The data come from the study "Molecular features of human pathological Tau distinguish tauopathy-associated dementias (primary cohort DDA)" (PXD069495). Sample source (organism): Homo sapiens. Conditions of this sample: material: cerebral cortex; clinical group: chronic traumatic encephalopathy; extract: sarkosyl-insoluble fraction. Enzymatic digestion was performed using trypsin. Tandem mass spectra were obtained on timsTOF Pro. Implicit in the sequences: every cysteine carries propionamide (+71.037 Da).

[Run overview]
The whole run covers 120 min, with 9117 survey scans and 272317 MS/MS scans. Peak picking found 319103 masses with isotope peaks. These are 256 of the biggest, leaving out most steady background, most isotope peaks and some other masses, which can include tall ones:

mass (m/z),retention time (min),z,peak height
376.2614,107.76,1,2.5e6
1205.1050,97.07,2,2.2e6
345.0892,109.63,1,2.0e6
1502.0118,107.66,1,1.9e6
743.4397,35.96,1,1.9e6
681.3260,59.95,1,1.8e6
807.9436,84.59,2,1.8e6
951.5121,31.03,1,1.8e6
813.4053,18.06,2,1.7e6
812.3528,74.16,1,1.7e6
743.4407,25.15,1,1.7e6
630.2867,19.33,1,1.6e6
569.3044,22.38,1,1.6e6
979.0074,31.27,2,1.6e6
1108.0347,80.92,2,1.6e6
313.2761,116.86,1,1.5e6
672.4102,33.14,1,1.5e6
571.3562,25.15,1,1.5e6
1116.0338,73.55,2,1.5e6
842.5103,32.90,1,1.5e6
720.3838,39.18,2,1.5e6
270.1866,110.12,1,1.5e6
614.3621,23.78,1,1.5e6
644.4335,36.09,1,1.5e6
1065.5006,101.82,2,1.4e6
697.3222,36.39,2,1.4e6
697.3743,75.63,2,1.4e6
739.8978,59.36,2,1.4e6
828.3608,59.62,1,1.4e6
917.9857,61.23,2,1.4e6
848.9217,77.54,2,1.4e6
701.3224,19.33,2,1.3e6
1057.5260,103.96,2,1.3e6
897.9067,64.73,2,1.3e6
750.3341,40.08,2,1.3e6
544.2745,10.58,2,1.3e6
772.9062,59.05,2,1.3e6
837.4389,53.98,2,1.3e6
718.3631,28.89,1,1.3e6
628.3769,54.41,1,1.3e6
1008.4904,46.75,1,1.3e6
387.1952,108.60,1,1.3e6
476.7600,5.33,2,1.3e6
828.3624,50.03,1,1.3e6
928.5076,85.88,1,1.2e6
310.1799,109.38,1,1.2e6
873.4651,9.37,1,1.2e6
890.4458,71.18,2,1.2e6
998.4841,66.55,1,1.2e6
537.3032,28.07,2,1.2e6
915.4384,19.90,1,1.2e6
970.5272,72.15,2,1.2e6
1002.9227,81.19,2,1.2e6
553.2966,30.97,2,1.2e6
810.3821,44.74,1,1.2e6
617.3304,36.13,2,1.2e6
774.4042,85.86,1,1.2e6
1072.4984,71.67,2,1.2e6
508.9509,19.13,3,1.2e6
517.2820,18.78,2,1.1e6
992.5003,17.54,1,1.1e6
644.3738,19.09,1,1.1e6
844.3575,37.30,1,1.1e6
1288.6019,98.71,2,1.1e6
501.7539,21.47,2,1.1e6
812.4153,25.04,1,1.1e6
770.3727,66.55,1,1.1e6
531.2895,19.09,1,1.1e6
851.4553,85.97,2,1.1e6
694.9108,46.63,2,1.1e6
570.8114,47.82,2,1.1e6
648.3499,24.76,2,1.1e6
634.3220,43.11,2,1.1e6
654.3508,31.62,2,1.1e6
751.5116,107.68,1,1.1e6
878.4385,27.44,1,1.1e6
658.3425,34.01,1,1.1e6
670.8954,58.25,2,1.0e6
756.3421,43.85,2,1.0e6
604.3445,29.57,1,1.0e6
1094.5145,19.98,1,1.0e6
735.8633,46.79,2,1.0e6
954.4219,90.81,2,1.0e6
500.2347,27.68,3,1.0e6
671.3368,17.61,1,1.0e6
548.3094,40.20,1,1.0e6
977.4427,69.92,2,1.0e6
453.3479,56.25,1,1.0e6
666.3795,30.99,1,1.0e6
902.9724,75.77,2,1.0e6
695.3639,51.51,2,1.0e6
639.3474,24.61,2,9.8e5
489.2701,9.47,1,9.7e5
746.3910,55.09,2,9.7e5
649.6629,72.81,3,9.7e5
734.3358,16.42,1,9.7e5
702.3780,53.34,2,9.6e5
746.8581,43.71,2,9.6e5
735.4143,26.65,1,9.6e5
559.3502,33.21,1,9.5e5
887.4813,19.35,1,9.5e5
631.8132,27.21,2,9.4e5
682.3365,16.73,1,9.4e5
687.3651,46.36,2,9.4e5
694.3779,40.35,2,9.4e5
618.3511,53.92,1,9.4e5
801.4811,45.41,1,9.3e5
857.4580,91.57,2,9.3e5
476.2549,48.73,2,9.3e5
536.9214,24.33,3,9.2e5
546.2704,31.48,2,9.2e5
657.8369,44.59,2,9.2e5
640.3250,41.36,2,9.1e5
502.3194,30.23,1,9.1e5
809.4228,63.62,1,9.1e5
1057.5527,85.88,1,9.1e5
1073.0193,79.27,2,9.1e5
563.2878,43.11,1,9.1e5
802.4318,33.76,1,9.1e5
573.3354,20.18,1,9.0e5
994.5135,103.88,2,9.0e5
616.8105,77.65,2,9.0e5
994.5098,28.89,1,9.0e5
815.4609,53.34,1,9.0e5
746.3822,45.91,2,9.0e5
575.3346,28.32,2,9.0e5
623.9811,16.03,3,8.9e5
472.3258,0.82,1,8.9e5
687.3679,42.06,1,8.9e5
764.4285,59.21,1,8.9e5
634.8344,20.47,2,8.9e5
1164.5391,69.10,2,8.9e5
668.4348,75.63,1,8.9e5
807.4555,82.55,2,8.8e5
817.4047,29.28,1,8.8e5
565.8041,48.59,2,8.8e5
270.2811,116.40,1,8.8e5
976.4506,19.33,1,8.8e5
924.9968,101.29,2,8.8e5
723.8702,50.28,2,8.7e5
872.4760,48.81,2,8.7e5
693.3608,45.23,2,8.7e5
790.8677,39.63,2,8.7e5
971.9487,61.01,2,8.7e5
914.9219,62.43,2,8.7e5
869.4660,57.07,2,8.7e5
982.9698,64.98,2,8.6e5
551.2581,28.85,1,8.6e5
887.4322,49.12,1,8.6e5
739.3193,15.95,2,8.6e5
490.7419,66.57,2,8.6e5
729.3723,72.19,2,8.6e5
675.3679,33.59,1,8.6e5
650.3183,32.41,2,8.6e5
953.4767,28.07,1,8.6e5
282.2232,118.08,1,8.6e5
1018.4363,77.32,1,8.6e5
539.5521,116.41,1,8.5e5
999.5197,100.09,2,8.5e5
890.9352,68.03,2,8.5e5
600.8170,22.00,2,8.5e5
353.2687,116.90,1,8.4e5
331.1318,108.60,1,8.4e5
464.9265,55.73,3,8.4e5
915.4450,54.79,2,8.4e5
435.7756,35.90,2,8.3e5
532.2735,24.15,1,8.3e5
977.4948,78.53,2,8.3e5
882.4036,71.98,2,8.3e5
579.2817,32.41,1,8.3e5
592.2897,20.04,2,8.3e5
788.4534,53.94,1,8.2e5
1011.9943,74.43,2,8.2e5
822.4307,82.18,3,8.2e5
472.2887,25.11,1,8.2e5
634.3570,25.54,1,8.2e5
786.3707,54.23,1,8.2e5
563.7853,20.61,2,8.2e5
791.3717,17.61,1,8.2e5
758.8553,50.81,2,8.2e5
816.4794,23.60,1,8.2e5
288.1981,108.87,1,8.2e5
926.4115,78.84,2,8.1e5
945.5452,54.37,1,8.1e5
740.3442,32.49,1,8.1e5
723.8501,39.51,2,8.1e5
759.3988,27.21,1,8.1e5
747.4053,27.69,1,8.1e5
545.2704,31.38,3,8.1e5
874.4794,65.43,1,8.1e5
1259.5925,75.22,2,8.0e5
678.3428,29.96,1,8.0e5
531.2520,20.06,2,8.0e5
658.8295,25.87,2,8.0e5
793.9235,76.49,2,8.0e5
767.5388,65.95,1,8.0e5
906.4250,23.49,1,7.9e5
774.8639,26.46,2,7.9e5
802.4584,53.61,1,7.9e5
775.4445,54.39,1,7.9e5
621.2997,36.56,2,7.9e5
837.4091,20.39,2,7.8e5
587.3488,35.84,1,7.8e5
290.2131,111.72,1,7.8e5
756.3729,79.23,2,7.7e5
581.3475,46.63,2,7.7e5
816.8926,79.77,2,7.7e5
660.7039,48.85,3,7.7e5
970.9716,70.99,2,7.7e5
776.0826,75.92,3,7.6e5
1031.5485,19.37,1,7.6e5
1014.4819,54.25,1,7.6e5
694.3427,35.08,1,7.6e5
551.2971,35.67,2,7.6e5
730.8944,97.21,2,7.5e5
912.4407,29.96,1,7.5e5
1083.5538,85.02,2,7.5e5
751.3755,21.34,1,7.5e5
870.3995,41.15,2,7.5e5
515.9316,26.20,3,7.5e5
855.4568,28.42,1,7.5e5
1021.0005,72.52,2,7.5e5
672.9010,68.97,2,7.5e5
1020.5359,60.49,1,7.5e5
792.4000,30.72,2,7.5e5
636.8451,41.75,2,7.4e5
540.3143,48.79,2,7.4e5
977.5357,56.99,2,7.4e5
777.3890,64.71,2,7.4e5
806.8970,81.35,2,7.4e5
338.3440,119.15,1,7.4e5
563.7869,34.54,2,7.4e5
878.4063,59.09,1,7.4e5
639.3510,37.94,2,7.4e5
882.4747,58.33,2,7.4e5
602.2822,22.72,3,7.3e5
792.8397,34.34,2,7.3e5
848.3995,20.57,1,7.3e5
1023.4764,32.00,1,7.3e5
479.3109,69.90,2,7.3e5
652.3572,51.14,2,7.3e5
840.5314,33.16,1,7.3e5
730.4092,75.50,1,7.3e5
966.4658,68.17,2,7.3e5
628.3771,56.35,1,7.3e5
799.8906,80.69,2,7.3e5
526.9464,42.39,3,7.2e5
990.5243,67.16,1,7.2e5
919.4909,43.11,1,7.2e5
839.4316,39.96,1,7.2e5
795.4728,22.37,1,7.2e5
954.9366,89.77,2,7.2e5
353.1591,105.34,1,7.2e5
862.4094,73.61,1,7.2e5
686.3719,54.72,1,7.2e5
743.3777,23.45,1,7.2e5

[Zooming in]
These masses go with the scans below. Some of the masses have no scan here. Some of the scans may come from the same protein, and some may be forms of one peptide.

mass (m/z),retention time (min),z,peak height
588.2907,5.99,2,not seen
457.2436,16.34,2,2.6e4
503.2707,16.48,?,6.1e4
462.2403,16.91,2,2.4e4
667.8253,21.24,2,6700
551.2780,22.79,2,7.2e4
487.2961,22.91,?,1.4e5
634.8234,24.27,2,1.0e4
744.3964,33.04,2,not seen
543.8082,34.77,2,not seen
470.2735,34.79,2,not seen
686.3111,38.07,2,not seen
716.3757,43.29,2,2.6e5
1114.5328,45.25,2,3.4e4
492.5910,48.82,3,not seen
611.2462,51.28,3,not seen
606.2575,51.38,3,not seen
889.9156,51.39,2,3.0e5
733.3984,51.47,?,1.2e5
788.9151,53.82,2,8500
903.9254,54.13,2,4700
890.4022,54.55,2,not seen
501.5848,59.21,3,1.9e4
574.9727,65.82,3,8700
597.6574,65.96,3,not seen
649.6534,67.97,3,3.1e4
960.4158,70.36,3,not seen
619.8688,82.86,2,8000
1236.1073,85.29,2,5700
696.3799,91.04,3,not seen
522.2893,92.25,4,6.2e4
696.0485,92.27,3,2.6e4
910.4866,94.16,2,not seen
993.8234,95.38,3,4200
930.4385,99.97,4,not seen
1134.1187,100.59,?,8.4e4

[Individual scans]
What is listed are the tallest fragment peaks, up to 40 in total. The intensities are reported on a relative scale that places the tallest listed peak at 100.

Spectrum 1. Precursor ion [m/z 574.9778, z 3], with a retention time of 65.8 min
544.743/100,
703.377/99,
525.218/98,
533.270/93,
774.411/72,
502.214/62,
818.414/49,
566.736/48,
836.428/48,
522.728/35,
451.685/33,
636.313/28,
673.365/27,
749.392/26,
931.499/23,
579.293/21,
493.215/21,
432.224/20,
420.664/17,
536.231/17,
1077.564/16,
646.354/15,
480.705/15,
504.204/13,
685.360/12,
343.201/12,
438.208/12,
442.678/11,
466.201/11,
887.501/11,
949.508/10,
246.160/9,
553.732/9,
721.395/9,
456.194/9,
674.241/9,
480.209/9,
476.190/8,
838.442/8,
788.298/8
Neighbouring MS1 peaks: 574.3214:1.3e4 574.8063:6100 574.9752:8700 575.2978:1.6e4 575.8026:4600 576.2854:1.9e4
Top hit: VDNHIGISIAGLTADAR, probability 99%
Source protein: Proteasome subunit alpha type-1 (PSMA1, P25786)
Interpreted peaks: y2 at 246.160; internal AGLT at 343.201; y4 at 432.224; a4 at 438.208; b4 at 466.201; y5 at 533.270; b5 at 579.293; b6 at 636.313; y6 at 646.354; b14-NH3(2+) at 673.365; y7-H2O at 685.360; y7 at 703.377; b7 at 749.392; y8 at 774.411; b8-H2O at 818.414; b8 at 836.428; y9 at 887.501; b9-H2O at 931.499; b9 at 949.508; b11 at 1077.564

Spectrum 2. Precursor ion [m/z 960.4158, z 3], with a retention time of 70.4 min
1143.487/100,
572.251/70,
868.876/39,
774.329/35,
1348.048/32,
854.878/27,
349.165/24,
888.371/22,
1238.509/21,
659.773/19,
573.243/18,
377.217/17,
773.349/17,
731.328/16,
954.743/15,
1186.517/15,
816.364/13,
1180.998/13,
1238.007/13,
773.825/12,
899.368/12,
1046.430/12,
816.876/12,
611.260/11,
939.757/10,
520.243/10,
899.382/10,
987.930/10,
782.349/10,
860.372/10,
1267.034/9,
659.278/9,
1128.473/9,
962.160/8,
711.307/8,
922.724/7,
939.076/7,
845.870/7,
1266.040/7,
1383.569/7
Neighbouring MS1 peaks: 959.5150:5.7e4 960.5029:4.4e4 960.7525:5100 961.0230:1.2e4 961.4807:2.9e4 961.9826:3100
Top hit: IAGYDDM(+15.99)GPHIFQTCPSANYFDCR, probability 90%; alternatively IAGYDDMGP(+15.99)HIFQTCPSANYFDCR, probability 5%
Positional isomers that this scan does not fully resolve.
Source protein: Proteasome subunit alpha type-1 (PSMA1, P25786)
Interpreted peaks for the first candidate: y2 at 349.165; b5 at 520.243; y9(2+) at 572.251; y4 at 611.260; y10(2+) at 659.278; b13(2+) at 731.328; b14-NH3(2+) at 773.349; y12(2+) at 773.825; y5 at 774.329; b15-NH3(2+) at 860.372; b15(2+) at 868.876; y6 at 888.371; y23(3+) at 922.724; precursor-CH4SO(3+) at 939.076; precursor-NH3(3+) at 954.743; b18-NH3(2+) at 987.930; y8 at 1046.430; y9 at 1143.487; b11 at 1186.517; y20(2+) at 1238.007; y20(2+) isotope at 1238.509; b22(2+) at 1266.040; y22(2+) at 1348.048; y23(2+) at 1383.569

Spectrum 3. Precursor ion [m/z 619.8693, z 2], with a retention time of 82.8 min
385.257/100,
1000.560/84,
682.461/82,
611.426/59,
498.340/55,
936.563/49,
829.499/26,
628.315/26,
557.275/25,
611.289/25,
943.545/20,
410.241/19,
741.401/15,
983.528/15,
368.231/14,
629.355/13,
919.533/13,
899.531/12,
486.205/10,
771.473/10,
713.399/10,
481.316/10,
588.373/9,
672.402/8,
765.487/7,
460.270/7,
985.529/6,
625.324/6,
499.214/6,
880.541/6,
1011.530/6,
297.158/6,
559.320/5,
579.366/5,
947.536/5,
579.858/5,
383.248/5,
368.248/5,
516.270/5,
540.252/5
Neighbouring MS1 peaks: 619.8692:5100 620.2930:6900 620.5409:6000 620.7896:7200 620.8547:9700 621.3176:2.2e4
Top hit: (+27.99)-LIGNMALLPIR, probability 35%
Source protein: Actin-related protein 2/3 complex subunit 3 (ARPC3, O15145), if the peptide is right
Interpreted peaks: y3-NH3 at 368.231; y3 at 385.257; y4-NH3 at 481.316; y4 at 498.340; b5-NH3 at 540.252; b5 at 557.275; b6-NH3 at 611.289; y5 at 611.426; b6 at 628.315; y6 at 682.461; a7 at 713.399; b7 at 741.401

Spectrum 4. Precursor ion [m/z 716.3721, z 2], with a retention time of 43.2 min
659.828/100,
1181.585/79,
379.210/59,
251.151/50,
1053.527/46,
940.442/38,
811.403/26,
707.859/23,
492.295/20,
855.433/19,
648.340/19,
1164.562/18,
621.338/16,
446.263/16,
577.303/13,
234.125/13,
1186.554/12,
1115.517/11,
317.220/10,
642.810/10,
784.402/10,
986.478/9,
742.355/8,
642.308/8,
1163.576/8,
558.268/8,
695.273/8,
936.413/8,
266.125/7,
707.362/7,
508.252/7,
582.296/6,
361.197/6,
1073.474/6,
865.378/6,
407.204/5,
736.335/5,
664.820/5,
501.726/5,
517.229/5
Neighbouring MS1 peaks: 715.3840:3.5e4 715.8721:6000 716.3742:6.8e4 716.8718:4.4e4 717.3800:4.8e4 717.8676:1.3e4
Top hit: IHQIEYAMEAVK, probability 99%
Source protein: Proteasome subunit alpha type-1 (PSMA1, P25786)
Interpreted peaks: b2 at 251.151; internal HQ at 266.125; y3 at 317.220; b3-H2O at 361.197; b3 at 379.210; y4 at 446.263; b4 at 492.295; internal HQIE at 508.252; b9(2+) at 558.268; y5 at 577.303; y10-H2O(2+) at 582.296; b5 at 621.338; y6 at 648.340; y11(2+) at 659.828; precursor-H2O(2+) at 707.362; precursor-NH3(2+) at 707.859; b6 at 784.402; y7 at 811.403; b7 at 855.433; y8 at 940.442; b8 at 986.478; y9 at 1053.527; b9 at 1115.517; y10-H2O at 1163.576; y10-NH3 at 1164.562; y10 at 1181.585; b10 at 1186.554

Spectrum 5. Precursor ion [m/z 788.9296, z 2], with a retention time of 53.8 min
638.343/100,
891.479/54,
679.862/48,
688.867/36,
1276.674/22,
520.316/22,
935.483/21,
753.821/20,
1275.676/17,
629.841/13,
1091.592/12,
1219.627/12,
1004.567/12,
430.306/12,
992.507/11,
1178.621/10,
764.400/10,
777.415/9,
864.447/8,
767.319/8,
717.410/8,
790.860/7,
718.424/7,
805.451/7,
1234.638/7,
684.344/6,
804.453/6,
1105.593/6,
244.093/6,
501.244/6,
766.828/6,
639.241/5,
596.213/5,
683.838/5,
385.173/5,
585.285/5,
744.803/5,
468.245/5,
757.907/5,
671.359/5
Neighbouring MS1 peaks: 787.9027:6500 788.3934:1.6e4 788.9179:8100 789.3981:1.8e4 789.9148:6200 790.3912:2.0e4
Top hit: LSTPSSLSSSQEILK, probability 99%
Source protein: Ankyrin-3 (ANK3, Q12955)
Interpreted peaks: b5-H2O at 468.245; y12(2+) at 638.343; y13-H2O(2+) at 679.862; y13(2+) at 688.867; y6 at 717.410; y7 at 804.453; y8 at 891.479; y9 at 1004.567; y10 at 1091.592; y11 at 1178.621; y12 at 1275.676; y12 isotope at 1276.674

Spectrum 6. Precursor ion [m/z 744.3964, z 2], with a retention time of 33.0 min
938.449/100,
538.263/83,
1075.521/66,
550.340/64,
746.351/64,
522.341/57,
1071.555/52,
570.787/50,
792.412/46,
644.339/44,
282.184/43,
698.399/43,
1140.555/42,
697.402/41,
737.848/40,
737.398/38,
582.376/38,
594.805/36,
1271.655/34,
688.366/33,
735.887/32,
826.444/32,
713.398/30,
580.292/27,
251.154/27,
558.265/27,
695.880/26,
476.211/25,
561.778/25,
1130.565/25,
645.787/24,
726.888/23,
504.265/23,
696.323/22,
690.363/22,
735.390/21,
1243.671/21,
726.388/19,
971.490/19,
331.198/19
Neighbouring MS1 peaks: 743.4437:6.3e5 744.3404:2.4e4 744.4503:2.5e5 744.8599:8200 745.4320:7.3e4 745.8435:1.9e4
Top hit: VTVLHYSGNVSSPK, probability 99%
Source protein: Ankyrin-3 (ANK3, Q12955)
Interpreted peaks: b3-H2O at 282.184; y3 at 331.198; a5 at 522.341; y10(2+) at 538.263; b5 at 550.340; b11-NH3(2+) at 570.787; y11(2+) at 594.805; y12(2+) at 644.339; y7 at 688.366; b6 at 713.398; precursor-H2O(2+) at 735.390; precursor-NH3(2+) at 735.887; y9 at 938.449; b9 at 971.490; y10 at 1075.521

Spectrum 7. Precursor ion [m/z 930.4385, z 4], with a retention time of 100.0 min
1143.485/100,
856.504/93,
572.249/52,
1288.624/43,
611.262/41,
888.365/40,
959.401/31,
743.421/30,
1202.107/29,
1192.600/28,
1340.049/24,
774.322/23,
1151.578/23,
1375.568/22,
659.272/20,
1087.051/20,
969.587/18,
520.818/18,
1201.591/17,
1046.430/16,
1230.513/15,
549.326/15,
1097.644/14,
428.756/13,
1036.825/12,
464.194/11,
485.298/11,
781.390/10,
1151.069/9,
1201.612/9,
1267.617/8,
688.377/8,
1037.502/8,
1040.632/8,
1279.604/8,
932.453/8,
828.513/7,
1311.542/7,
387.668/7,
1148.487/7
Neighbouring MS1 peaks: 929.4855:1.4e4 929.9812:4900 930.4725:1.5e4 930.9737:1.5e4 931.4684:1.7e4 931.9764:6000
Against scan 2, this peptide measures about 839.50 Da heavier. Shared peaks include that scan's y4, y5, y6, y8, y9, y9(2+) and y10(2+). Moved by the same mass, divided by the ion's charge: that scan's b13(2+) to 1151.069 (b21(2+) here), b15(2+) to 1288.624 (b23(2+) here).
Top hit: RPYGVGLLIAGYDDMGPHIFQTCPSANYFDCR, probability 99%
Source protein: Proteasome subunit alpha type-1 (PSMA1, P25786)
Interpreted peaks: y5(2+) at 387.668; b8(2+) at 428.756; y3 at 464.194; b9(2+) at 485.298; b10(2+) at 520.818; b11(2+) at 549.326; y9(2+) at 572.249; y4 at 611.262; y10(2+) at 659.272; b13(2+) at 688.377; b7 at 743.421; y5 at 774.322; a8 at 828.513; b8 at 856.504; y6 at 888.365; y7 at 959.401; b9 at 969.587; b28(3+) at 1036.825; b10 at 1040.632; y8 at 1046.430; b20(2+) at 1087.051; b11 at 1097.644; y9 at 1143.485; b21(2+) at 1151.069; b21(2+) isotope at 1151.578; b22-H2O(2+) at 1192.600; b22(2+) at 1201.612; b23-H2O(2+) at 1279.604; b23(2+) at 1288.624; y21(2+) at 1311.542; y22(2+) at 1340.049; y23(2+) at 1375.568

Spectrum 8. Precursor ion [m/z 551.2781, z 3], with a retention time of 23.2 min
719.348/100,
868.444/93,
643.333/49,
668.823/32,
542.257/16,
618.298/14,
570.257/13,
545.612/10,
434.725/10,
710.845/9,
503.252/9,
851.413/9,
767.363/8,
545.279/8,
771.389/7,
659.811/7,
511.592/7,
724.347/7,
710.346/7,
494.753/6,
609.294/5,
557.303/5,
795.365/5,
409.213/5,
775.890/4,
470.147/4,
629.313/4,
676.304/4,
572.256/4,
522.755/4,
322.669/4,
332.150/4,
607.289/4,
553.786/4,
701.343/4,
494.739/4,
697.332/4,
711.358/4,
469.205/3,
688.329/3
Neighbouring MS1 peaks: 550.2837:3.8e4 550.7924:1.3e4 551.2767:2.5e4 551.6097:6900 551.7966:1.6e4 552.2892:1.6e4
Top hit: TLTTETHPQPHFSR, probability 99%
Source protein: Ankyrin-3 (ANK3, Q12955)
Interpreted peaks: y3 at 409.213; y7(2+) at 434.725; internal TETH at 469.205; y8-NH3(2+) at 494.739; y8(2+) at 503.252; precursor-H2O(3+) at 545.279; precursor-H2O(3+) isotope at 545.612; b10(2+) at 553.786; y10-H2O(2+) at 609.294; y10(2+) at 618.298; b6-H2O at 629.313; y5 at 643.333; y11-H2O(2+) at 659.811; y11(2+) at 668.823; y12-H2O(2+) at 710.346; y12-H2O(2+) isotope at 710.845; y12(2+) at 719.348; y6 at 771.389; y13(2+) at 775.890; y7-NH3 at 851.413; y7 at 868.444

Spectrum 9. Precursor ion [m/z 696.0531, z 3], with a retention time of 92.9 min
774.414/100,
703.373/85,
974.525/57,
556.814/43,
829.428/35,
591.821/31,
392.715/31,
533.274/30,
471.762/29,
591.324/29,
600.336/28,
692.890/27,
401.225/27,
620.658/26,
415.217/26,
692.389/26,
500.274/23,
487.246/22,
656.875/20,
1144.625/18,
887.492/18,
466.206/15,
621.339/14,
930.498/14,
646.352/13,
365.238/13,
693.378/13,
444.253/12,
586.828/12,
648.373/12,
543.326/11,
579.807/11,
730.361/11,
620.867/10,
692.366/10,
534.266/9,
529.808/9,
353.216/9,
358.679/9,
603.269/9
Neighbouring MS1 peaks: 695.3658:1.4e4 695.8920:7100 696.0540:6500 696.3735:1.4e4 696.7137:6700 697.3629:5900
Relative to scan 1, this peptide measures about 363.23 Da heavier. Recurring here: scan 1's y5, y6, y7, y8 and y9. Shifted by that mass: that scan's b4 to 829.428 (b7 here).
Top hit: ILHVDNHIGISIAGLTADAR, probability 99%
Source protein: Proteasome subunit alpha type-1 (PSMA1, P25786)
Interpreted peaks: b7(2+) at 415.217; y9(2+) at 444.253; internal HVDN at 466.206; b8(2+) at 471.762; b9(2+) at 500.274; y5 at 533.274; b10(2+) at 556.814; b11-H2O(2+) at 591.324; b11-NH3(2+) at 591.821; b11(2+) at 600.336; y18(3+) at 620.658; y6 at 646.352; b12(2+) at 656.875; b6 at 692.366; b13(2+) at 692.389; b13(2+) isotope at 692.890; y7 at 703.373; y8 at 774.414; b7 at 829.428; y9 at 887.492; y18(2+) at 930.498; y10 at 974.525; y12 at 1144.625

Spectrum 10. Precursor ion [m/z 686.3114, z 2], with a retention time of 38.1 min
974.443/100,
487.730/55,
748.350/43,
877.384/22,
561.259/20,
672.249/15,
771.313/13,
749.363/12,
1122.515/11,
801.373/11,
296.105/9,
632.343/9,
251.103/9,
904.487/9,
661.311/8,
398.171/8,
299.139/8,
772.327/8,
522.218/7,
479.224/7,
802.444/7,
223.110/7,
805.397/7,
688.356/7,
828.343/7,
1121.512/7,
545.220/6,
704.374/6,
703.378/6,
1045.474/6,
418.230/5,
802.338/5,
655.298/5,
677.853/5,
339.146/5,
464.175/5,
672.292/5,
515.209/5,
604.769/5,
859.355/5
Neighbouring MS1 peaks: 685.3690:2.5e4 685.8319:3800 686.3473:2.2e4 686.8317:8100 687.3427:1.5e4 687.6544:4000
Top hit: SYFPESQN(+0.98)DVGK, probability 80%; alternatively SYFPESQ(+0.98)NDVGK, probability 15%
Positional isomers that this scan does not fully resolve.
Source protein: Ankyrin-3 (ANK3, Q12955)
Interpreted peaks for the first candidate: a2 at 223.110; b2 at 251.103; b3 at 398.171; y4 at 418.230; y9(2+) at 487.730; y10(2+) at 561.259; y6 at 661.311; internal PESQN(+0.98)D at 672.249; y7 at 748.350; y8 at 877.384; y9 at 974.443; y10 at 1121.512

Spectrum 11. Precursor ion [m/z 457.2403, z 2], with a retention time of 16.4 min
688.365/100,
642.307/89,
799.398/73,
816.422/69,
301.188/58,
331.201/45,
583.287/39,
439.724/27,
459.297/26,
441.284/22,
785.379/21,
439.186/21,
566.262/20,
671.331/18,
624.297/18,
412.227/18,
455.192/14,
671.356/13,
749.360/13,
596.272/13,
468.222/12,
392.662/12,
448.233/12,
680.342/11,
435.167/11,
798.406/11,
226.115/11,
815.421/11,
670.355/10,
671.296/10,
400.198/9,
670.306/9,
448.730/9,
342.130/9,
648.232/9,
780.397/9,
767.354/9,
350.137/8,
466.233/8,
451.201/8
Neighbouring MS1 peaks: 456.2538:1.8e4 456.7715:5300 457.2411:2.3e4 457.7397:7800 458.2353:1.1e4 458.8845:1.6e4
Top hit: PQNDKPSK, probability 99%
Source protein: Actin-related protein 2/3 complex subunit 3 (ARPC3, O15145)
Interpreted peaks: b2 at 226.115; y3 at 331.201; y7-NH3(2+) at 400.198; y4-H2O at 441.284; precursor-H2O(2+) at 448.233; precursor-NH3(2+) at 448.730; b4 at 455.192; y4 at 459.297; b5-NH3 at 566.262; b5 at 583.287; y6-H2O at 670.355; y6-NH3 at 671.331; b6 at 680.342; y6 at 688.365; b7-H2O at 749.360; y7-H2O at 798.406; y7-NH3 at 799.398; y7 at 816.422

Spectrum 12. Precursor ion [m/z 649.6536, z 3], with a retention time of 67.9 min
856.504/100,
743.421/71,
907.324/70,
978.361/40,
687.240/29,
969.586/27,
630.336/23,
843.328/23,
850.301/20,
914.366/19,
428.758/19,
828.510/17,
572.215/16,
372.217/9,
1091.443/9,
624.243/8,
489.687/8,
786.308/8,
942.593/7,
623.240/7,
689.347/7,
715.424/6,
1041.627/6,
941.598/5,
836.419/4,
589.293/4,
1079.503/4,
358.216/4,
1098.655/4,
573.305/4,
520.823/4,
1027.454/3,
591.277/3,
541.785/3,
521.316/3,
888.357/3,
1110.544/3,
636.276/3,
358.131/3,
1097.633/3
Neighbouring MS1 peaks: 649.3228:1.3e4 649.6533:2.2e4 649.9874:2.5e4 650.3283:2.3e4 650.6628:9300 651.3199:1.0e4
Against scan 7, the neutral mass is about 1771.79 Da lighter. Shared peaks include that scan's b7, b8, b8(2+), b9, b10(2+) and b11. Shifted by that mass, divided by the ion's charge: scan 7's y23(2+) to 489.687 (y9(2+) here).
Top hit: RPYGVGLLIAGYDDM(+15.99)GPH, probability 90%; alternatively RPYGVGLLIAGYDDMGP(+15.99)H, probability 5%
Positional isomers that this scan does not fully resolve.
Source protein: Proteasome subunit alpha type-1 (PSMA1, P25786)
Interpreted peaks for the first candidate: b7(2+) at 372.217; b8(2+) at 428.758; y9(2+) at 489.687; b10(2+) at 520.823; y5 at 572.215; b5 at 573.305; y6-CH4SO at 623.240; b6 at 630.336; y6 at 687.240; a7 at 715.424; b7 at 743.421; y7-CH4SO at 786.308; a8 at 828.510; y8-CH4SO at 843.328; y7 at 850.301; b8 at 856.504; y8 at 907.324; y9-CH4SO at 914.366; a9 at 941.598; b9 at 969.586; y9 at 978.361; y10-CH4SO at 1027.454; y10 at 1091.443; b11 at 1097.633

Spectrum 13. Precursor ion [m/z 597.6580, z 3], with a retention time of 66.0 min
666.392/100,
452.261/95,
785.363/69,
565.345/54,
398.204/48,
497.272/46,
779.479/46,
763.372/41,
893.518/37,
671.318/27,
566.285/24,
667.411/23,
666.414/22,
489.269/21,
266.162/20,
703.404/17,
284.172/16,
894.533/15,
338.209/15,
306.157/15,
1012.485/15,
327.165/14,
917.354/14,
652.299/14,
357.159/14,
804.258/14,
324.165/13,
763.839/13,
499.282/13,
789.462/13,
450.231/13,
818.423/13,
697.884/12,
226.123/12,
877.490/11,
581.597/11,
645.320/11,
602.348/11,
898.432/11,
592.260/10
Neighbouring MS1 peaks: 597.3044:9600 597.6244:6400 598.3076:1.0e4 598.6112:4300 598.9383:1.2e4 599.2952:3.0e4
Top hit: PQTAVCNLNITLPAHK, probability 99%
Source protein: Ankyrin-3 (ANK3, Q12955)
Interpreted peaks: b2 at 226.123; y2-H2O at 266.162; y2 at 284.172; internal PAH at 306.157; b3 at 327.165; b4 at 398.204; y4 at 452.261; b5 at 497.272; y5 at 565.345; y6 at 666.392; b6 at 671.318; y7 at 779.479; b7 at 785.363; y8 at 893.518; b8 at 898.432; b9 at 1012.485

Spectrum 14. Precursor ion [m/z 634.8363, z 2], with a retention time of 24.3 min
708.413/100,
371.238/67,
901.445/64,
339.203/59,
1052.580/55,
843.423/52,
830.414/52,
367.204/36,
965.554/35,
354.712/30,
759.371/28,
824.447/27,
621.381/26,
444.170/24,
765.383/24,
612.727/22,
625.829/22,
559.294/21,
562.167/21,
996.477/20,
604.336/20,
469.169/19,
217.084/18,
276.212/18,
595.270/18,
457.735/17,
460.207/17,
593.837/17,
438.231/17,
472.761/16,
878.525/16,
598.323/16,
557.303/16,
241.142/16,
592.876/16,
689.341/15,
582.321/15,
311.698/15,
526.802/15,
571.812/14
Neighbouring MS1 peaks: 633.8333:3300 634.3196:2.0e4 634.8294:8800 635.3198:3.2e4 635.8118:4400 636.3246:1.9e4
Top hit: SESSAVSHIPVR, probability 99%
Source protein: Ankyrin-3 (ANK3, Q12955)
Interpreted peaks: b2 at 217.084; y6(2+) at 354.712; y3 at 371.238; b5-H2O at 444.170; y10(2+) at 526.802; y11-H2O(2+) at 582.321; y5 at 621.381; precursor-H2O(2+) at 625.829; y6 at 708.413; y8 at 878.525; y9 at 965.554; y10 at 1052.580

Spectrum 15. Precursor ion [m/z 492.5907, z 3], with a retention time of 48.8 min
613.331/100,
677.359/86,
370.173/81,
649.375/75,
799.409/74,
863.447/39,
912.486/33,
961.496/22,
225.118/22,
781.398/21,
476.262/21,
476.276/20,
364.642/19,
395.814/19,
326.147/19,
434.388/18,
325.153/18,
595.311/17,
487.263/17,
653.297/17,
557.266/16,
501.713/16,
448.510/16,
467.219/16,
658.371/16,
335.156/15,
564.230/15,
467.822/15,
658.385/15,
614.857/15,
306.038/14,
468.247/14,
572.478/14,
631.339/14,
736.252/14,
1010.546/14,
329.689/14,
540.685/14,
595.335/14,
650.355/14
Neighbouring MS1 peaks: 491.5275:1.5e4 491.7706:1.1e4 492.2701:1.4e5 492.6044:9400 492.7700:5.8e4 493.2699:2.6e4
Top hit: QGTT(-18.01)PPIWHLTDK, probability 50%; alternatively QGT(-18.01)TPPIWHLTDK, probability 30%
Positional isomers that this scan does not fully resolve.
Source protein: Double-stranded RNA-specific adenosine deaminase (ADAR, P55265)
Interpreted peaks for the first candidate: b4 at 370.173; b5 at 467.219; y4 at 476.276; y10(2+) at 595.311; y5 at 613.331; internal PPIWH at 631.339; b7 at 677.359; y6-H2O at 781.398; y6 at 799.409; b8 at 863.447; y7 at 912.486

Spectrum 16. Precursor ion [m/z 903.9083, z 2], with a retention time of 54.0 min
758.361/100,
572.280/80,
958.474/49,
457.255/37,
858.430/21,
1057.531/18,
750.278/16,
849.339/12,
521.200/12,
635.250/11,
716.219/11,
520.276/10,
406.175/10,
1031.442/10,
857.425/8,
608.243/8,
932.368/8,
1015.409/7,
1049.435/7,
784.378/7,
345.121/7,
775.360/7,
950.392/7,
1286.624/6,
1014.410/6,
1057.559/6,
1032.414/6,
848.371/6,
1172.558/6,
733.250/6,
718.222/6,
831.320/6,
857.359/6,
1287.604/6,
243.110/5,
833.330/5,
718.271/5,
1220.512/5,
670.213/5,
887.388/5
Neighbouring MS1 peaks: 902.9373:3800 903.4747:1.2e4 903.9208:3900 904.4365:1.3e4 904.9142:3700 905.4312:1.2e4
Top hit: NQYDNDVTVWS(+27.99)PQGR, probability 90%
Source protein: Proteasome subunit alpha type-1 (PSMA1, P25786)
Interpreted peaks: b2 at 243.110; b3 at 406.175; y4 at 457.255; y9-H2O(2+) at 520.276; b4 at 521.200; y5 at 572.280; b5 at 635.250; b6-NH3 at 733.250; b6 at 750.278; y6 at 758.361; b7-H2O at 831.320; b7 at 849.339; y7 at 857.425; b8-H2O at 932.368; b8 at 950.392; y8 at 958.474; b9-H2O at 1031.442; b9-NH3 at 1032.414; b9 at 1049.435; y9 at 1057.531; y10 at 1172.558; y11 at 1286.624

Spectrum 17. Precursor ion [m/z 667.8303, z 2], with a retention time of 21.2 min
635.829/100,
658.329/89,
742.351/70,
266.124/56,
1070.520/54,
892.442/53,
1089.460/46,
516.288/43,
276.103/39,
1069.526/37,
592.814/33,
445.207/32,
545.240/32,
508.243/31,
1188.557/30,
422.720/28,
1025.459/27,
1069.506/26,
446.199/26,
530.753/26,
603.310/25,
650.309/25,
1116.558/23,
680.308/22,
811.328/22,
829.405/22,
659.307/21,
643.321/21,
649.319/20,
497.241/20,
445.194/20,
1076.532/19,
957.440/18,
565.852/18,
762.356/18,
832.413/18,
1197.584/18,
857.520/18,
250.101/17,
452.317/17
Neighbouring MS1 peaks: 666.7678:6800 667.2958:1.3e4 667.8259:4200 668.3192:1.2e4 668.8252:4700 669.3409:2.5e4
Top hit: HQIEYAM(+15.99)EAVK, probability 99%
Source protein: Proteasome subunit alpha type-1 (PSMA1, P25786)
Interpreted peaks: b2 at 266.124; b7(2+) at 445.194; b4 at 508.243; b9(2+) at 545.240; precursor-NH3(2+) at 659.307; b6 at 742.351; y8-CH4SO at 892.442; y9 at 1069.526; b9 at 1089.460; b10 at 1188.557; y10 at 1197.584

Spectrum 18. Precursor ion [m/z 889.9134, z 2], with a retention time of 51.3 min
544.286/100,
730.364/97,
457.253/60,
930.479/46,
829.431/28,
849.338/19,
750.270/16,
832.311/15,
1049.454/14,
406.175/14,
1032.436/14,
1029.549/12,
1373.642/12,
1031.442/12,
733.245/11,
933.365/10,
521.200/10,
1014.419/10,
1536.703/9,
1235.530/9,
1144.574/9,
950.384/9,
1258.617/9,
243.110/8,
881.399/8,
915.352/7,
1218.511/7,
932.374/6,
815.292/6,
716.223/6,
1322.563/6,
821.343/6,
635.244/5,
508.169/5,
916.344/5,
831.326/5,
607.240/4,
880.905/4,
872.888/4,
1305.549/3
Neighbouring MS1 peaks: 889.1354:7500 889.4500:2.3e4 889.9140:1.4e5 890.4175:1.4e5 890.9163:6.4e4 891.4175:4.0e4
Relative to scan 16, this peptide measures about 27.99 Da lighter. Shared peaks include that scan's b3, b4, b5, b6, b7, b8, b9 and y4. Shifted by that mass: that scan's y5 to 544.286, y6 to 730.364, y7 to 829.431, y8 to 930.479, y9 to 1029.549.
Top hit: NQYDNDVTVWSPQGR, probability 99%
Source protein: Proteasome subunit alpha type-1 (PSMA1, P25786)
Interpreted peaks: b2 at 243.110; b3 at 406.175; y4 at 457.253; internal YDND at 508.169; b4 at 521.200; y5 at 544.286; b5 at 635.244; y6 at 730.364; b6-NH3 at 733.245; b6 at 750.270; a7 at 821.343; y7 at 829.431; b7-H2O at 831.326; b7-NH3 at 832.311; b7 at 849.338; precursor-H2O(2+) at 880.905; precursor-NH3(2+) at 881.399; y8 at 930.479; b8-H2O at 932.374; b8-NH3 at 933.365; b8 at 950.384; y9 at 1029.549; b9-H2O at 1031.442; b9-NH3 at 1032.436; b9 at 1049.454; y10 at 1144.574; b10-NH3 at 1218.511; b10 at 1235.530; y11 at 1258.617; b11-NH3 at 1305.549; b11 at 1322.563; y12 at 1373.642; y13 at 1536.703

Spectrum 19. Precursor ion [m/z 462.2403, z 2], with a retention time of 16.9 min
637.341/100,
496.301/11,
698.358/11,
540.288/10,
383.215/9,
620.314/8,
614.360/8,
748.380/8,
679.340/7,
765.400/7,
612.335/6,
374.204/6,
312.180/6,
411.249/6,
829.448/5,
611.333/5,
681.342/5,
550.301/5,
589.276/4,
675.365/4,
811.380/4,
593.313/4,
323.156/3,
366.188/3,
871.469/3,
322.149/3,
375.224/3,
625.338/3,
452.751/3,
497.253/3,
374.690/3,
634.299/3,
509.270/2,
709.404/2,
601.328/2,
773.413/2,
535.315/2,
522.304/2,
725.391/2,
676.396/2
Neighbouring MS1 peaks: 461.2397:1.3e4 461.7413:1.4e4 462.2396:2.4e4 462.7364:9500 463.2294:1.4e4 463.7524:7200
Top hit: SAQPEVHR, probability 99%
Source protein: Phosphatidylinositol-3-phosphatase SAC1 (SACM1L, Q9NTJ5)
Interpreted peaks: y2 at 312.180; y6-NH3(2+) at 374.690; y3 at 411.249; y4 at 540.288; y5-NH3 at 620.314; y5 at 637.341; y6-NH3 at 748.380; y6 at 765.400

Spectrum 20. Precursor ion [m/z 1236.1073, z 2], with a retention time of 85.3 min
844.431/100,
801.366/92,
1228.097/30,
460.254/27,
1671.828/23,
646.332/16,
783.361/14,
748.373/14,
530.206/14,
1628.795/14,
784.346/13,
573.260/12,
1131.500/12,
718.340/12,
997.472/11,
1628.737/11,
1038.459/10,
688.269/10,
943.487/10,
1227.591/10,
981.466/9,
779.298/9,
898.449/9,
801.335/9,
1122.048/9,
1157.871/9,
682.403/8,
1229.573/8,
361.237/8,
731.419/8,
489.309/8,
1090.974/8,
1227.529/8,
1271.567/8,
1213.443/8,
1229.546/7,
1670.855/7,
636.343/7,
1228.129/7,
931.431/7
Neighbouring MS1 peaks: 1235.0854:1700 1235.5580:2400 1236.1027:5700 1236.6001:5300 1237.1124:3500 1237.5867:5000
Top hit: VEN(+0.98)GEGTIPVESSDIVPTWDGIR, probability 85%
Source protein: Double-stranded RNA-specific adenosine deaminase (ADAR, P55265)
Interpreted peaks: y4 at 460.254; b5 at 530.206; y5 at 646.332; b7 at 688.269; b8-H2O at 783.361; b8-NH3 at 784.346; b8 at 801.366; y7 at 844.431; y8 at 943.487; b10 at 997.472; y21(2+) at 1122.048; precursor-NH3(2+) at 1227.591; y15 at 1670.855

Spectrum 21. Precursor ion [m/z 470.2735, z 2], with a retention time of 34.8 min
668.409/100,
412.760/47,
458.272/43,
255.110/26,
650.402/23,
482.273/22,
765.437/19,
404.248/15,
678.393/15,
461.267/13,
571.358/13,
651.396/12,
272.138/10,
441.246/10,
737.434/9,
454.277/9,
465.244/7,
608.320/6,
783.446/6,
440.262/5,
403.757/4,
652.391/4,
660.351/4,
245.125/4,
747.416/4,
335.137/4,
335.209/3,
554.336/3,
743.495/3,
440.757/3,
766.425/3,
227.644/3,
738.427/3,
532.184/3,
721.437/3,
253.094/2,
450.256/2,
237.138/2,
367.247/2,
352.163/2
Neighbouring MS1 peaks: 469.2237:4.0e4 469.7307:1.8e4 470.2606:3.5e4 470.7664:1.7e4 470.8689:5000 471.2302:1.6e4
Top hit: DRPLPVSR, probability 99%
Source protein: Proteasome subunit alpha type-1 (PSMA1, P25786)
Interpreted peaks: y2-NH3 at 245.125; b2-NH3 at 255.110; b2 at 272.138; b3-NH3 at 352.163; internal RPL at 367.247; y7-H2O(2+) at 403.757; y7-NH3(2+) at 404.248; y7(2+) at 412.760; y4-H2O at 440.262; y4-NH3 at 441.246; a4 at 454.277; y4 at 458.272; precursor-H2O(2+) at 461.267; b4-NH3 at 465.244; b4 at 482.273; y5-NH3 at 554.336; y5 at 571.358; y6-H2O at 650.402; y6 at 668.409; b6 at 678.393; a7 at 737.434; b7-H2O at 747.416; b7 at 765.437

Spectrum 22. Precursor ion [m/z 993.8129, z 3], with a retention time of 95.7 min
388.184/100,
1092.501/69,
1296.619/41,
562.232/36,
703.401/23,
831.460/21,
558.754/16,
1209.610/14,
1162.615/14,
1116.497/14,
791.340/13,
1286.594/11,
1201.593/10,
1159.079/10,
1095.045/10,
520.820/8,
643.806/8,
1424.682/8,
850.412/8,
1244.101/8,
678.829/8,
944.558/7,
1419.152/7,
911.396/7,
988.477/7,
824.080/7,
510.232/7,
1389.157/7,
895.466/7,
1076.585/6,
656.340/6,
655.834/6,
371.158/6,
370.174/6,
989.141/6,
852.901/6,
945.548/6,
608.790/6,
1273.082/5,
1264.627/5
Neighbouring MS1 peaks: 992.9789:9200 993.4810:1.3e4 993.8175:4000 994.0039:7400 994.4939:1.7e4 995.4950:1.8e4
Top hit: RPYGVGLLIAGYDDM(+15.99)GPHIFQTCPSAN, probability 50%; alternatively RPYGVGLLIAGYDDMGP(+15.99)HIFQTCPSAN, probability 5%
Positional isomers that this scan does not fully resolve.
Source protein: Proteasome subunit alpha type-1 (PSMA1, P25786), if the peptide is right
Interpreted peaks for the first candidate: y4-H2O at 370.174; y4-NH3 at 371.158; y4 at 388.184; b10(2+) at 520.820; y5 at 562.232; y7 at 791.340; b20(2+) at 1095.045; b21(2+) at 1159.079; b22(2+) at 1209.610; b23(2+) at 1296.619

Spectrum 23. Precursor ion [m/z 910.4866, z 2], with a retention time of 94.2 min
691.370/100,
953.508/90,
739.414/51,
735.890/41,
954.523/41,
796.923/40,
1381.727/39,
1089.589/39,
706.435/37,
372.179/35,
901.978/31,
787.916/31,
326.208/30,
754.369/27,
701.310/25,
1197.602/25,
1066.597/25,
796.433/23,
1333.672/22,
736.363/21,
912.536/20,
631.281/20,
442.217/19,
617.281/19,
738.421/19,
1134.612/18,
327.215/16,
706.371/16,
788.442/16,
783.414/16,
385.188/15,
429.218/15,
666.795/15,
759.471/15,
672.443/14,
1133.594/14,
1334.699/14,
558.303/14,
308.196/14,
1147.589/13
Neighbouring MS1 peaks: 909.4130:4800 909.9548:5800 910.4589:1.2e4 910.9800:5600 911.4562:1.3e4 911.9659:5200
Top hit: VENPNSLISQSFMLLK, probability 90%
Source protein: Ankyrin-3 (ANK3, Q12955)
Interpreted peaks: b7-H2O at 736.363; y6 at 738.421; y13(2+) at 739.414; b7 at 754.369; y14-NH3(2+) at 787.916; y14(2+) at 796.433; precursor-NH3(2+) at 901.978; y8 at 953.508; y9 at 1066.597

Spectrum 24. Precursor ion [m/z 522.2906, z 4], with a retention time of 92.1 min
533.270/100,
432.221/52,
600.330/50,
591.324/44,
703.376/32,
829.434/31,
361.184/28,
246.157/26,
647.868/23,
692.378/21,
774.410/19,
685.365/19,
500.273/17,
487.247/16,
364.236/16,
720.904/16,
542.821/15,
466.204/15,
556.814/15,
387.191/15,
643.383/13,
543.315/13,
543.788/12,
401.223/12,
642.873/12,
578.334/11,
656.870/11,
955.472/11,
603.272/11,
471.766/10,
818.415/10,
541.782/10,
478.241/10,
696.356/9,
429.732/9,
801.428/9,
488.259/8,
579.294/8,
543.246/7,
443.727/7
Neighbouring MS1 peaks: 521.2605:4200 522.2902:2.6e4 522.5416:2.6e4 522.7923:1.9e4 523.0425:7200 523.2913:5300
Same neutral mass as scan 9, at another charge. Shared peaks include scan 9's b8(2+), b9(2+), b10(2+), b11(2+), b12(2+), y5, y7 and y8.
Top hit: ILHVDNHIGISIAGLTADAR, probability 99%
Source protein: Proteasome subunit alpha type-1 (PSMA1, P25786)
Interpreted peaks: y2 at 246.157; y3 at 361.184; b3 at 364.236; y4 at 432.221; internal HVDN at 466.204; b8(2+) at 471.766; b9(2+) at 500.273; y5 at 533.270; b10(2+) at 556.814; b5 at 578.334; b11-H2O(2+) at 591.324; b11(2+) at 600.330; b12-H2O(2+) at 647.868; b12(2+) at 656.870; y7-H2O at 685.365; b6 at 692.378; y7 at 703.376; b14(2+) at 720.904; y8 at 774.410; b7 at 829.434

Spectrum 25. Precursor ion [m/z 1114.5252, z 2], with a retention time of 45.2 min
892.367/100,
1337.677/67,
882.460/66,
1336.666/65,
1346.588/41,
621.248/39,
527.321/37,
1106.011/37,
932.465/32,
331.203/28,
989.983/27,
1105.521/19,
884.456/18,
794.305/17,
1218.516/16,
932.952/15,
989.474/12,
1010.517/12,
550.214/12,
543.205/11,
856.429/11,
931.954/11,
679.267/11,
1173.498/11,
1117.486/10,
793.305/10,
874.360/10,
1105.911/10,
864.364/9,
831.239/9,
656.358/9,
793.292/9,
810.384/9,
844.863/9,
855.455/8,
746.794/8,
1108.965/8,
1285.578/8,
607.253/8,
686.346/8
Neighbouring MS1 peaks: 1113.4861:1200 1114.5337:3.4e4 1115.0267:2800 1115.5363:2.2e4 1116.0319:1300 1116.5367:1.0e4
Top hit: SYDPSAGDVPQTQPEEPVSPK, probability 99%
Source protein: Ankyrin-3 (ANK3, Q12955)
Interpreted peaks: y3 at 331.203; y5 at 527.321; b5 at 550.214; b6 at 621.248; y6 at 656.358; b8 at 793.305; b9-H2O at 874.360; y8 at 882.460; b9 at 892.367; y18(2+) at 931.954; y19(2+) at 989.474; y19(2+) isotope at 989.983; y9 at 1010.517; precursor-H2O(2+) at 1105.521; precursor-NH3(2+) at 1106.011; b11 at 1117.486; b12 at 1218.516; y12 at 1336.666; y12 isotope at 1337.677; b13 at 1346.588

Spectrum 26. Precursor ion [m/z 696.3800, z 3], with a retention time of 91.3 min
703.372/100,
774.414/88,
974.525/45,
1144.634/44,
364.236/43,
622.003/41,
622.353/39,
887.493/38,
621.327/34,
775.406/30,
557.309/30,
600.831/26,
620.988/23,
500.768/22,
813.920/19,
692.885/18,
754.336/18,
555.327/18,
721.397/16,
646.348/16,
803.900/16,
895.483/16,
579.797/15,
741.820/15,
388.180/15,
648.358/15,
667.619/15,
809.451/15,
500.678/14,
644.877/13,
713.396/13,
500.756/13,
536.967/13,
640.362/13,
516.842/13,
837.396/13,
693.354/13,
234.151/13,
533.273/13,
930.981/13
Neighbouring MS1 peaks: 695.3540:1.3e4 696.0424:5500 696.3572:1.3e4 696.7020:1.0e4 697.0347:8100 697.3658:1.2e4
Relative to scan 9, this peptide measures about 0.98 Da heavier. Shared peaks include that scan's y5, y6, y7, y8, y9, y10 and y12. Moved by the same mass, divided by the ion's charge: that scan's b6 to 693.354, b9(2+) to 500.768, b10(2+) to 557.309, b11(2+) to 600.831, b13(2+) to 692.885.
Top hit: ILHVDN(+0.98)HIGISIAGLTADAR, probability 95%
Source protein: Proteasome subunit alpha type-1 (PSMA1, P25786)
Interpreted peaks: b3 at 364.236; b9(2+) at 500.768; y5 at 533.273; b10(2+) at 557.309; b11(2+) at 600.831; y18(3+) at 620.988; y18(3+) isotope at 621.327; y6 at 646.348; b12-H2O(2+) at 648.358; b13(2+) at 692.885; b6 at 693.354; y7 at 703.372; b14(2+) at 721.397; y8 at 774.414; y16-H2O(2+) at 803.900; y9 at 887.493; y18(2+) at 930.981; y10 at 974.525; y12 at 1144.634

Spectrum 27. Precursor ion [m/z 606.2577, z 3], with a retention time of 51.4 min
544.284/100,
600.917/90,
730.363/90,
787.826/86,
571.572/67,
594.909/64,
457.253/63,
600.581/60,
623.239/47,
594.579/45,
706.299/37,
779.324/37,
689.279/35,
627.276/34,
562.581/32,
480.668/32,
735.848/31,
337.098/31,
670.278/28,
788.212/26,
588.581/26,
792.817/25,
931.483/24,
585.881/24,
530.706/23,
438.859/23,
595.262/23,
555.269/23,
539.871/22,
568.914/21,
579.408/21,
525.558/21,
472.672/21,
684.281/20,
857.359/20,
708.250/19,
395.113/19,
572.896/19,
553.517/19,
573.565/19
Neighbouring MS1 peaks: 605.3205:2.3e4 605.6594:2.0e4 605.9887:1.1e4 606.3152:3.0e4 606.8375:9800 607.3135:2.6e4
Top hit: NQYDNDVTVWSPQGR with a calcium ion in place of two protons (+37.947 Da) (unlocalised), probability 40%
Source protein: Proteasome subunit alpha type-1 (PSMA1, P25786), if the peptide is right
Interpreted peaks: y4 at 457.253; y13(3+) at 525.558; y5 at 544.284; precursor-NH3(3+) at 600.581; precursor-NH3(3+) isotope at 600.917; y12(2+) at 706.299; y6 at 730.363; y13-NH3(2+) at 779.324; y13(2+) at 787.826; b6 at 788.212

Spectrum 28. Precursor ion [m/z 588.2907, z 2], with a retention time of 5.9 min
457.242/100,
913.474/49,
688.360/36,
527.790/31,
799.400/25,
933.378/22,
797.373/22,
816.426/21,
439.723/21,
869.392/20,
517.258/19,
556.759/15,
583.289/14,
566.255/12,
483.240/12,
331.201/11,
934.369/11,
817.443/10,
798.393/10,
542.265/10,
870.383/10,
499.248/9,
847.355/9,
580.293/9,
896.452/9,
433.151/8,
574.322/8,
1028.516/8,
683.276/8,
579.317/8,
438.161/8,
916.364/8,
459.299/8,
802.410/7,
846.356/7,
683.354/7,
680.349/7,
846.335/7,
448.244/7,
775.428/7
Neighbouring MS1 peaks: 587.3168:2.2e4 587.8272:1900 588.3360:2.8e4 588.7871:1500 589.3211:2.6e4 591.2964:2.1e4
Against scan 11, this peptide measures about 262.10 Da heavier. Recurring here: scan 11's y3, y4, y6 and y7.
Top hit: FDPQNDKPSK, probability 99%
Source protein: Actin-related protein 2/3 complex subunit 3 (ARPC3, O15145)
Interpreted peaks: y3 at 331.201; y8-H2O(2+) at 448.244; y8(2+) at 457.242; y4 at 459.299; y5 at 574.322; internal PQNDK at 583.289; y6 at 688.360; y7-NH3 at 799.400; y7 at 816.426; y8-NH3 at 896.452; y8 at 913.474; y9 at 1028.516

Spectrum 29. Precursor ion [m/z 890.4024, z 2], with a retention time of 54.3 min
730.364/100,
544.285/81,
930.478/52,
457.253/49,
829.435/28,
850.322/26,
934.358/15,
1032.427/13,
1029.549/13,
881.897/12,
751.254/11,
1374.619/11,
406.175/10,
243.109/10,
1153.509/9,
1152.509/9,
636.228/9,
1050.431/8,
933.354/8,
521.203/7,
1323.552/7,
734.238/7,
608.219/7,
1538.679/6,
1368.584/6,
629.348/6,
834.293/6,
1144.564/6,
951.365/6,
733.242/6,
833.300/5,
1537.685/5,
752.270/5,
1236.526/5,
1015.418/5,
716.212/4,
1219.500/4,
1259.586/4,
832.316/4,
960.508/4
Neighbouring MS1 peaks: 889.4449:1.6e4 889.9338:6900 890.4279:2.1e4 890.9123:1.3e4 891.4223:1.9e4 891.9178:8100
Relative to scan 18, this peptide measures about 0.98 Da heavier. The peaks in common include scan 18's b4, y4, y5, y6, y7, y8, y9 and y10. Moved by the same mass: scan 18's b5 to 636.228, b6 to 751.254, b7 to 850.322, b8 to 951.365, b9 to 1050.431.
Top hit: NQYDN(+0.98)DVTVWSPQGR, probability 99%
Source protein: Proteasome subunit alpha type-1 (PSMA1, P25786)
Interpreted peaks: b2 at 243.109; b3 at 406.175; y4 at 457.253; b4 at 521.203; y5 at 544.285; b5 at 636.228; y6 at 730.364; b6-H2O at 733.242; b6-NH3 at 734.238; b6 at 751.254; y7 at 829.435; b7-H2O at 832.316; b7-NH3 at 833.300; b7 at 850.322; precursor-NH3(2+) at 881.897; y8 at 930.478; b8-H2O at 933.354; b8-NH3 at 934.358; b8 at 951.365; y9 at 1029.549; b9-H2O at 1032.427; b9 at 1050.431; y10 at 1144.564; b10-NH3 at 1219.500; b10 at 1236.526; y11 at 1259.586; b11 at 1323.552; y12 at 1374.619; y13 at 1537.685; y13 isotope at 1538.679

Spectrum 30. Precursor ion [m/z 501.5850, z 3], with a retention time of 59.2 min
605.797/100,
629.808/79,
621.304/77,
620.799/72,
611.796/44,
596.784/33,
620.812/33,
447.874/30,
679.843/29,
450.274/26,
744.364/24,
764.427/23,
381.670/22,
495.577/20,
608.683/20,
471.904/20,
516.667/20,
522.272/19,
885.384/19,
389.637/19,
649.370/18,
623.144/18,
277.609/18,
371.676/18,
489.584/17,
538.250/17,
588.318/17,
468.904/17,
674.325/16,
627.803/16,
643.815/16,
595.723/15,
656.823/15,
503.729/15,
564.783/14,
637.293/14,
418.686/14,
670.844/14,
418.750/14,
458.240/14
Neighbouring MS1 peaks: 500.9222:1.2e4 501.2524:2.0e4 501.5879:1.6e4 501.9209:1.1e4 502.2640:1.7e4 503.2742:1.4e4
Top hit: unknown

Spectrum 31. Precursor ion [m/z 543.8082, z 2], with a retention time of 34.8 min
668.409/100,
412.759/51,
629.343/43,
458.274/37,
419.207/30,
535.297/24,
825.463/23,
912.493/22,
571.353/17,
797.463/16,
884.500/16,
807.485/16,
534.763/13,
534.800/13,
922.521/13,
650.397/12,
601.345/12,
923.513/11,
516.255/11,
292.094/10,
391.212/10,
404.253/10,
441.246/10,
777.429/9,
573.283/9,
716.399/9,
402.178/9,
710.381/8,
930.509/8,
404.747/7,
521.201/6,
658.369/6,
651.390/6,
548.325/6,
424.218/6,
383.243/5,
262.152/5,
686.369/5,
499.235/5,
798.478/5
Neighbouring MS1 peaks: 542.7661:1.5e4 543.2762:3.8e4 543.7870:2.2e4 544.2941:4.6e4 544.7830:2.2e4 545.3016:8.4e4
Relative to scan 21, this peptide measures about 147.07 Da heavier. The peaks in common include that scan's y4, y5, y6 and y7(2+). Moved by the same mass: that scan's b2 to 419.207 (b3 here), b4 to 629.343 (b5 here), b6 to 825.463 (b7 here), b7 to 912.493 (b8 here).
Top hit: FDRPLPVSR, probability 99%
Source protein: Proteasome subunit alpha type-1 (PSMA1, P25786)
Interpreted peaks: y2 at 262.152; a3 at 391.212; b3-NH3 at 402.178; y7(2+) at 412.759; b3 at 419.207; y4-NH3 at 441.246; y4 at 458.274; b4-NH3 at 499.235; b4 at 516.255; precursor-H2O(2+) at 534.800; precursor-NH3(2+) at 535.297; y5 at 571.353; a5 at 601.345; b5 at 629.343; y6-H2O at 650.397; y6-NH3 at 651.390; y6 at 668.409; a7 at 797.463; y7-NH3 at 807.485; b7 at 825.463; a8 at 884.500; b8 at 912.493; y8-NH3 at 922.521

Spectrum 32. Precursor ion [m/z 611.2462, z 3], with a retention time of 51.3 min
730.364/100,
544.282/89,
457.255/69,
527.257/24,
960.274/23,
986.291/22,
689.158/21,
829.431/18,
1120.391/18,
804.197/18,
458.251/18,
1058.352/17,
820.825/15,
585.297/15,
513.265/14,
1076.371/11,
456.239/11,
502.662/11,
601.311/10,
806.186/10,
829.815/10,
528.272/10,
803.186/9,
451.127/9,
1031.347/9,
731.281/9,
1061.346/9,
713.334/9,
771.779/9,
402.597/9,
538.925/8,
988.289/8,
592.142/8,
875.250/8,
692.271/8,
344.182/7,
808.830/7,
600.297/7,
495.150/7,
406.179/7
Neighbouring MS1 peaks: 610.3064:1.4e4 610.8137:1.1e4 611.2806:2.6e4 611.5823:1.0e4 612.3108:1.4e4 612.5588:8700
Top hit: NQYDNDVTVWSPQGR, carrying an iron(III) ion in place of three protons (+52.911 Da) at an undetermined site, probability 40%
Source protein: Proteasome subunit alpha type-1 (PSMA1, P25786), if the peptide is right
Interpreted peaks: b3 at 406.179; y4 at 457.255; y5-NH3 at 527.257; y5 at 544.282; y6-NH3 at 713.334; y6 at 730.364; b6 at 803.186; y7 at 829.431

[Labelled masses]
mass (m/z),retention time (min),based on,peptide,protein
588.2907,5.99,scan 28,FDPQNDKPSK,ARPC3
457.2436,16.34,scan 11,PQNDKPSK,ARPC3
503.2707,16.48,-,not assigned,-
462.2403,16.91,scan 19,SAQPEVHR,SACM1L
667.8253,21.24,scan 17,HQIEYAM(+15.99)EAVK,PSMA1
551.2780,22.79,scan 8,TLTTETHPQPHFSR,ANK3
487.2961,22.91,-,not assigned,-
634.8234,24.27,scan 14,SESSAVSHIPVR,ANK3
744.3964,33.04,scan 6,VTVLHYSGNVSSPK,ANK3
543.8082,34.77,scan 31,FDRPLPVSR,PSMA1
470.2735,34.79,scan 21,DRPLPVSR,PSMA1
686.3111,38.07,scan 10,SYFPESQN(+0.98)DVGK (site uncertain),ANK3
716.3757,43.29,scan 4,IHQIEYAMEAVK,PSMA1
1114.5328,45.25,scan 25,SYDPSAGDVPQTQPEEPVSPK,ANK3
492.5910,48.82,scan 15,QGTT(-18.01)PPIWHLTDK (site uncertain),ADAR
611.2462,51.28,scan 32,"NQYDNDVTVWSPQGR and an iron(III) ion in place of three protons (+52.911 Da), position not fixed by the fragments (only a guess)","PSMA1, if the peptide is right"
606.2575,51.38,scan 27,"NQYDNDVTVWSPQGR plus a calcium ion in place of two protons (+37.947 Da), site not determined (only a guess)","PSMA1, if the peptide is right"
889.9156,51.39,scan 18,NQYDNDVTVWSPQGR,PSMA1
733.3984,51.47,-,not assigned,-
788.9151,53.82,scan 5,LSTPSSLSSSQEILK,ANK3
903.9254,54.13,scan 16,NQYDNDVTVWS(+27.99)PQGR,PSMA1
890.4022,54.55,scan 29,NQYDN(+0.98)DVTVWSPQGR,PSMA1
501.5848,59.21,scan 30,not assigned,-
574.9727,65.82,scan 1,VDNHIGISIAGLTADAR,PSMA1
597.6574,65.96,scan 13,PQTAVCNLNITLPAHK,ANK3
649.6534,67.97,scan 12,RPYGVGLLIAGYDDM(+15.99)GPH (site uncertain),PSMA1
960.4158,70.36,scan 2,IAGYDDM(+15.99)GPHIFQTCPSANYFDCR (site uncertain),PSMA1
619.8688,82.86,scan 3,(+27.99)-LIGNMALLPIR (only a guess),"ARPC3, if the peptide is right"
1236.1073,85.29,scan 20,VEN(+0.98)GEGTIPVESSDIVPTWDGIR,ADAR
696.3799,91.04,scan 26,ILHVDN(+0.98)HIGISIAGLTADAR,PSMA1
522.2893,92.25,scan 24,ILHVDNHIGISIAGLTADAR,PSMA1
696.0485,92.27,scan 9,ILHVDNHIGISIAGLTADAR,PSMA1
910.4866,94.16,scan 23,VENPNSLISQSFMLLK,ANK3
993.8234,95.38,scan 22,RPYGVGLLIAGYDDM(+15.99)GPHIFQTCPSAN (uncertain),"PSMA1, if the peptide is right"
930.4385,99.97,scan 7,RPYGVGLLIAGYDDMGPHIFQTCPSANYFDCR,PSMA1
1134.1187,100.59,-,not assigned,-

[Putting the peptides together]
- Scans 1, 2, 4, 7, 9, 12, 16, 17, 18, 21, 24, 26, 29 and 31: 10 peptides of Proteasome subunit alpha type-1 (PSMA1, P25786). These scans cover residues 4-30, 63-82, 99-107 and 126-157 of its 263 residues. Scans 22, 27 and 32 may belong here too.
- Scans 5, 6, 8, 10, 13, 14, 23 and 25: 8 peptides of Ankyrin-3 (ANK3, Q12955). These scans cover residues 1425-1440, 1858-1871, 1889-1903, 2175-2195, 2539-2552, 2952-2963, 4124-4139 and 4265-4276 of its 4377 residues.
- Scans 11 and 28: 2 peptides of Actin-related protein 2/3 complex subunit 3 (ARPC3, O15145). These scans cover residues 149-158 of its 178 residues. Scan 3 may belong here too.
- Scans 15 and 20: 2 peptides of Double-stranded RNA-specific adenosine deaminase (ADAR, P55265). These scans cover residues 346-358 and 1004-1026 of its 1226 residues.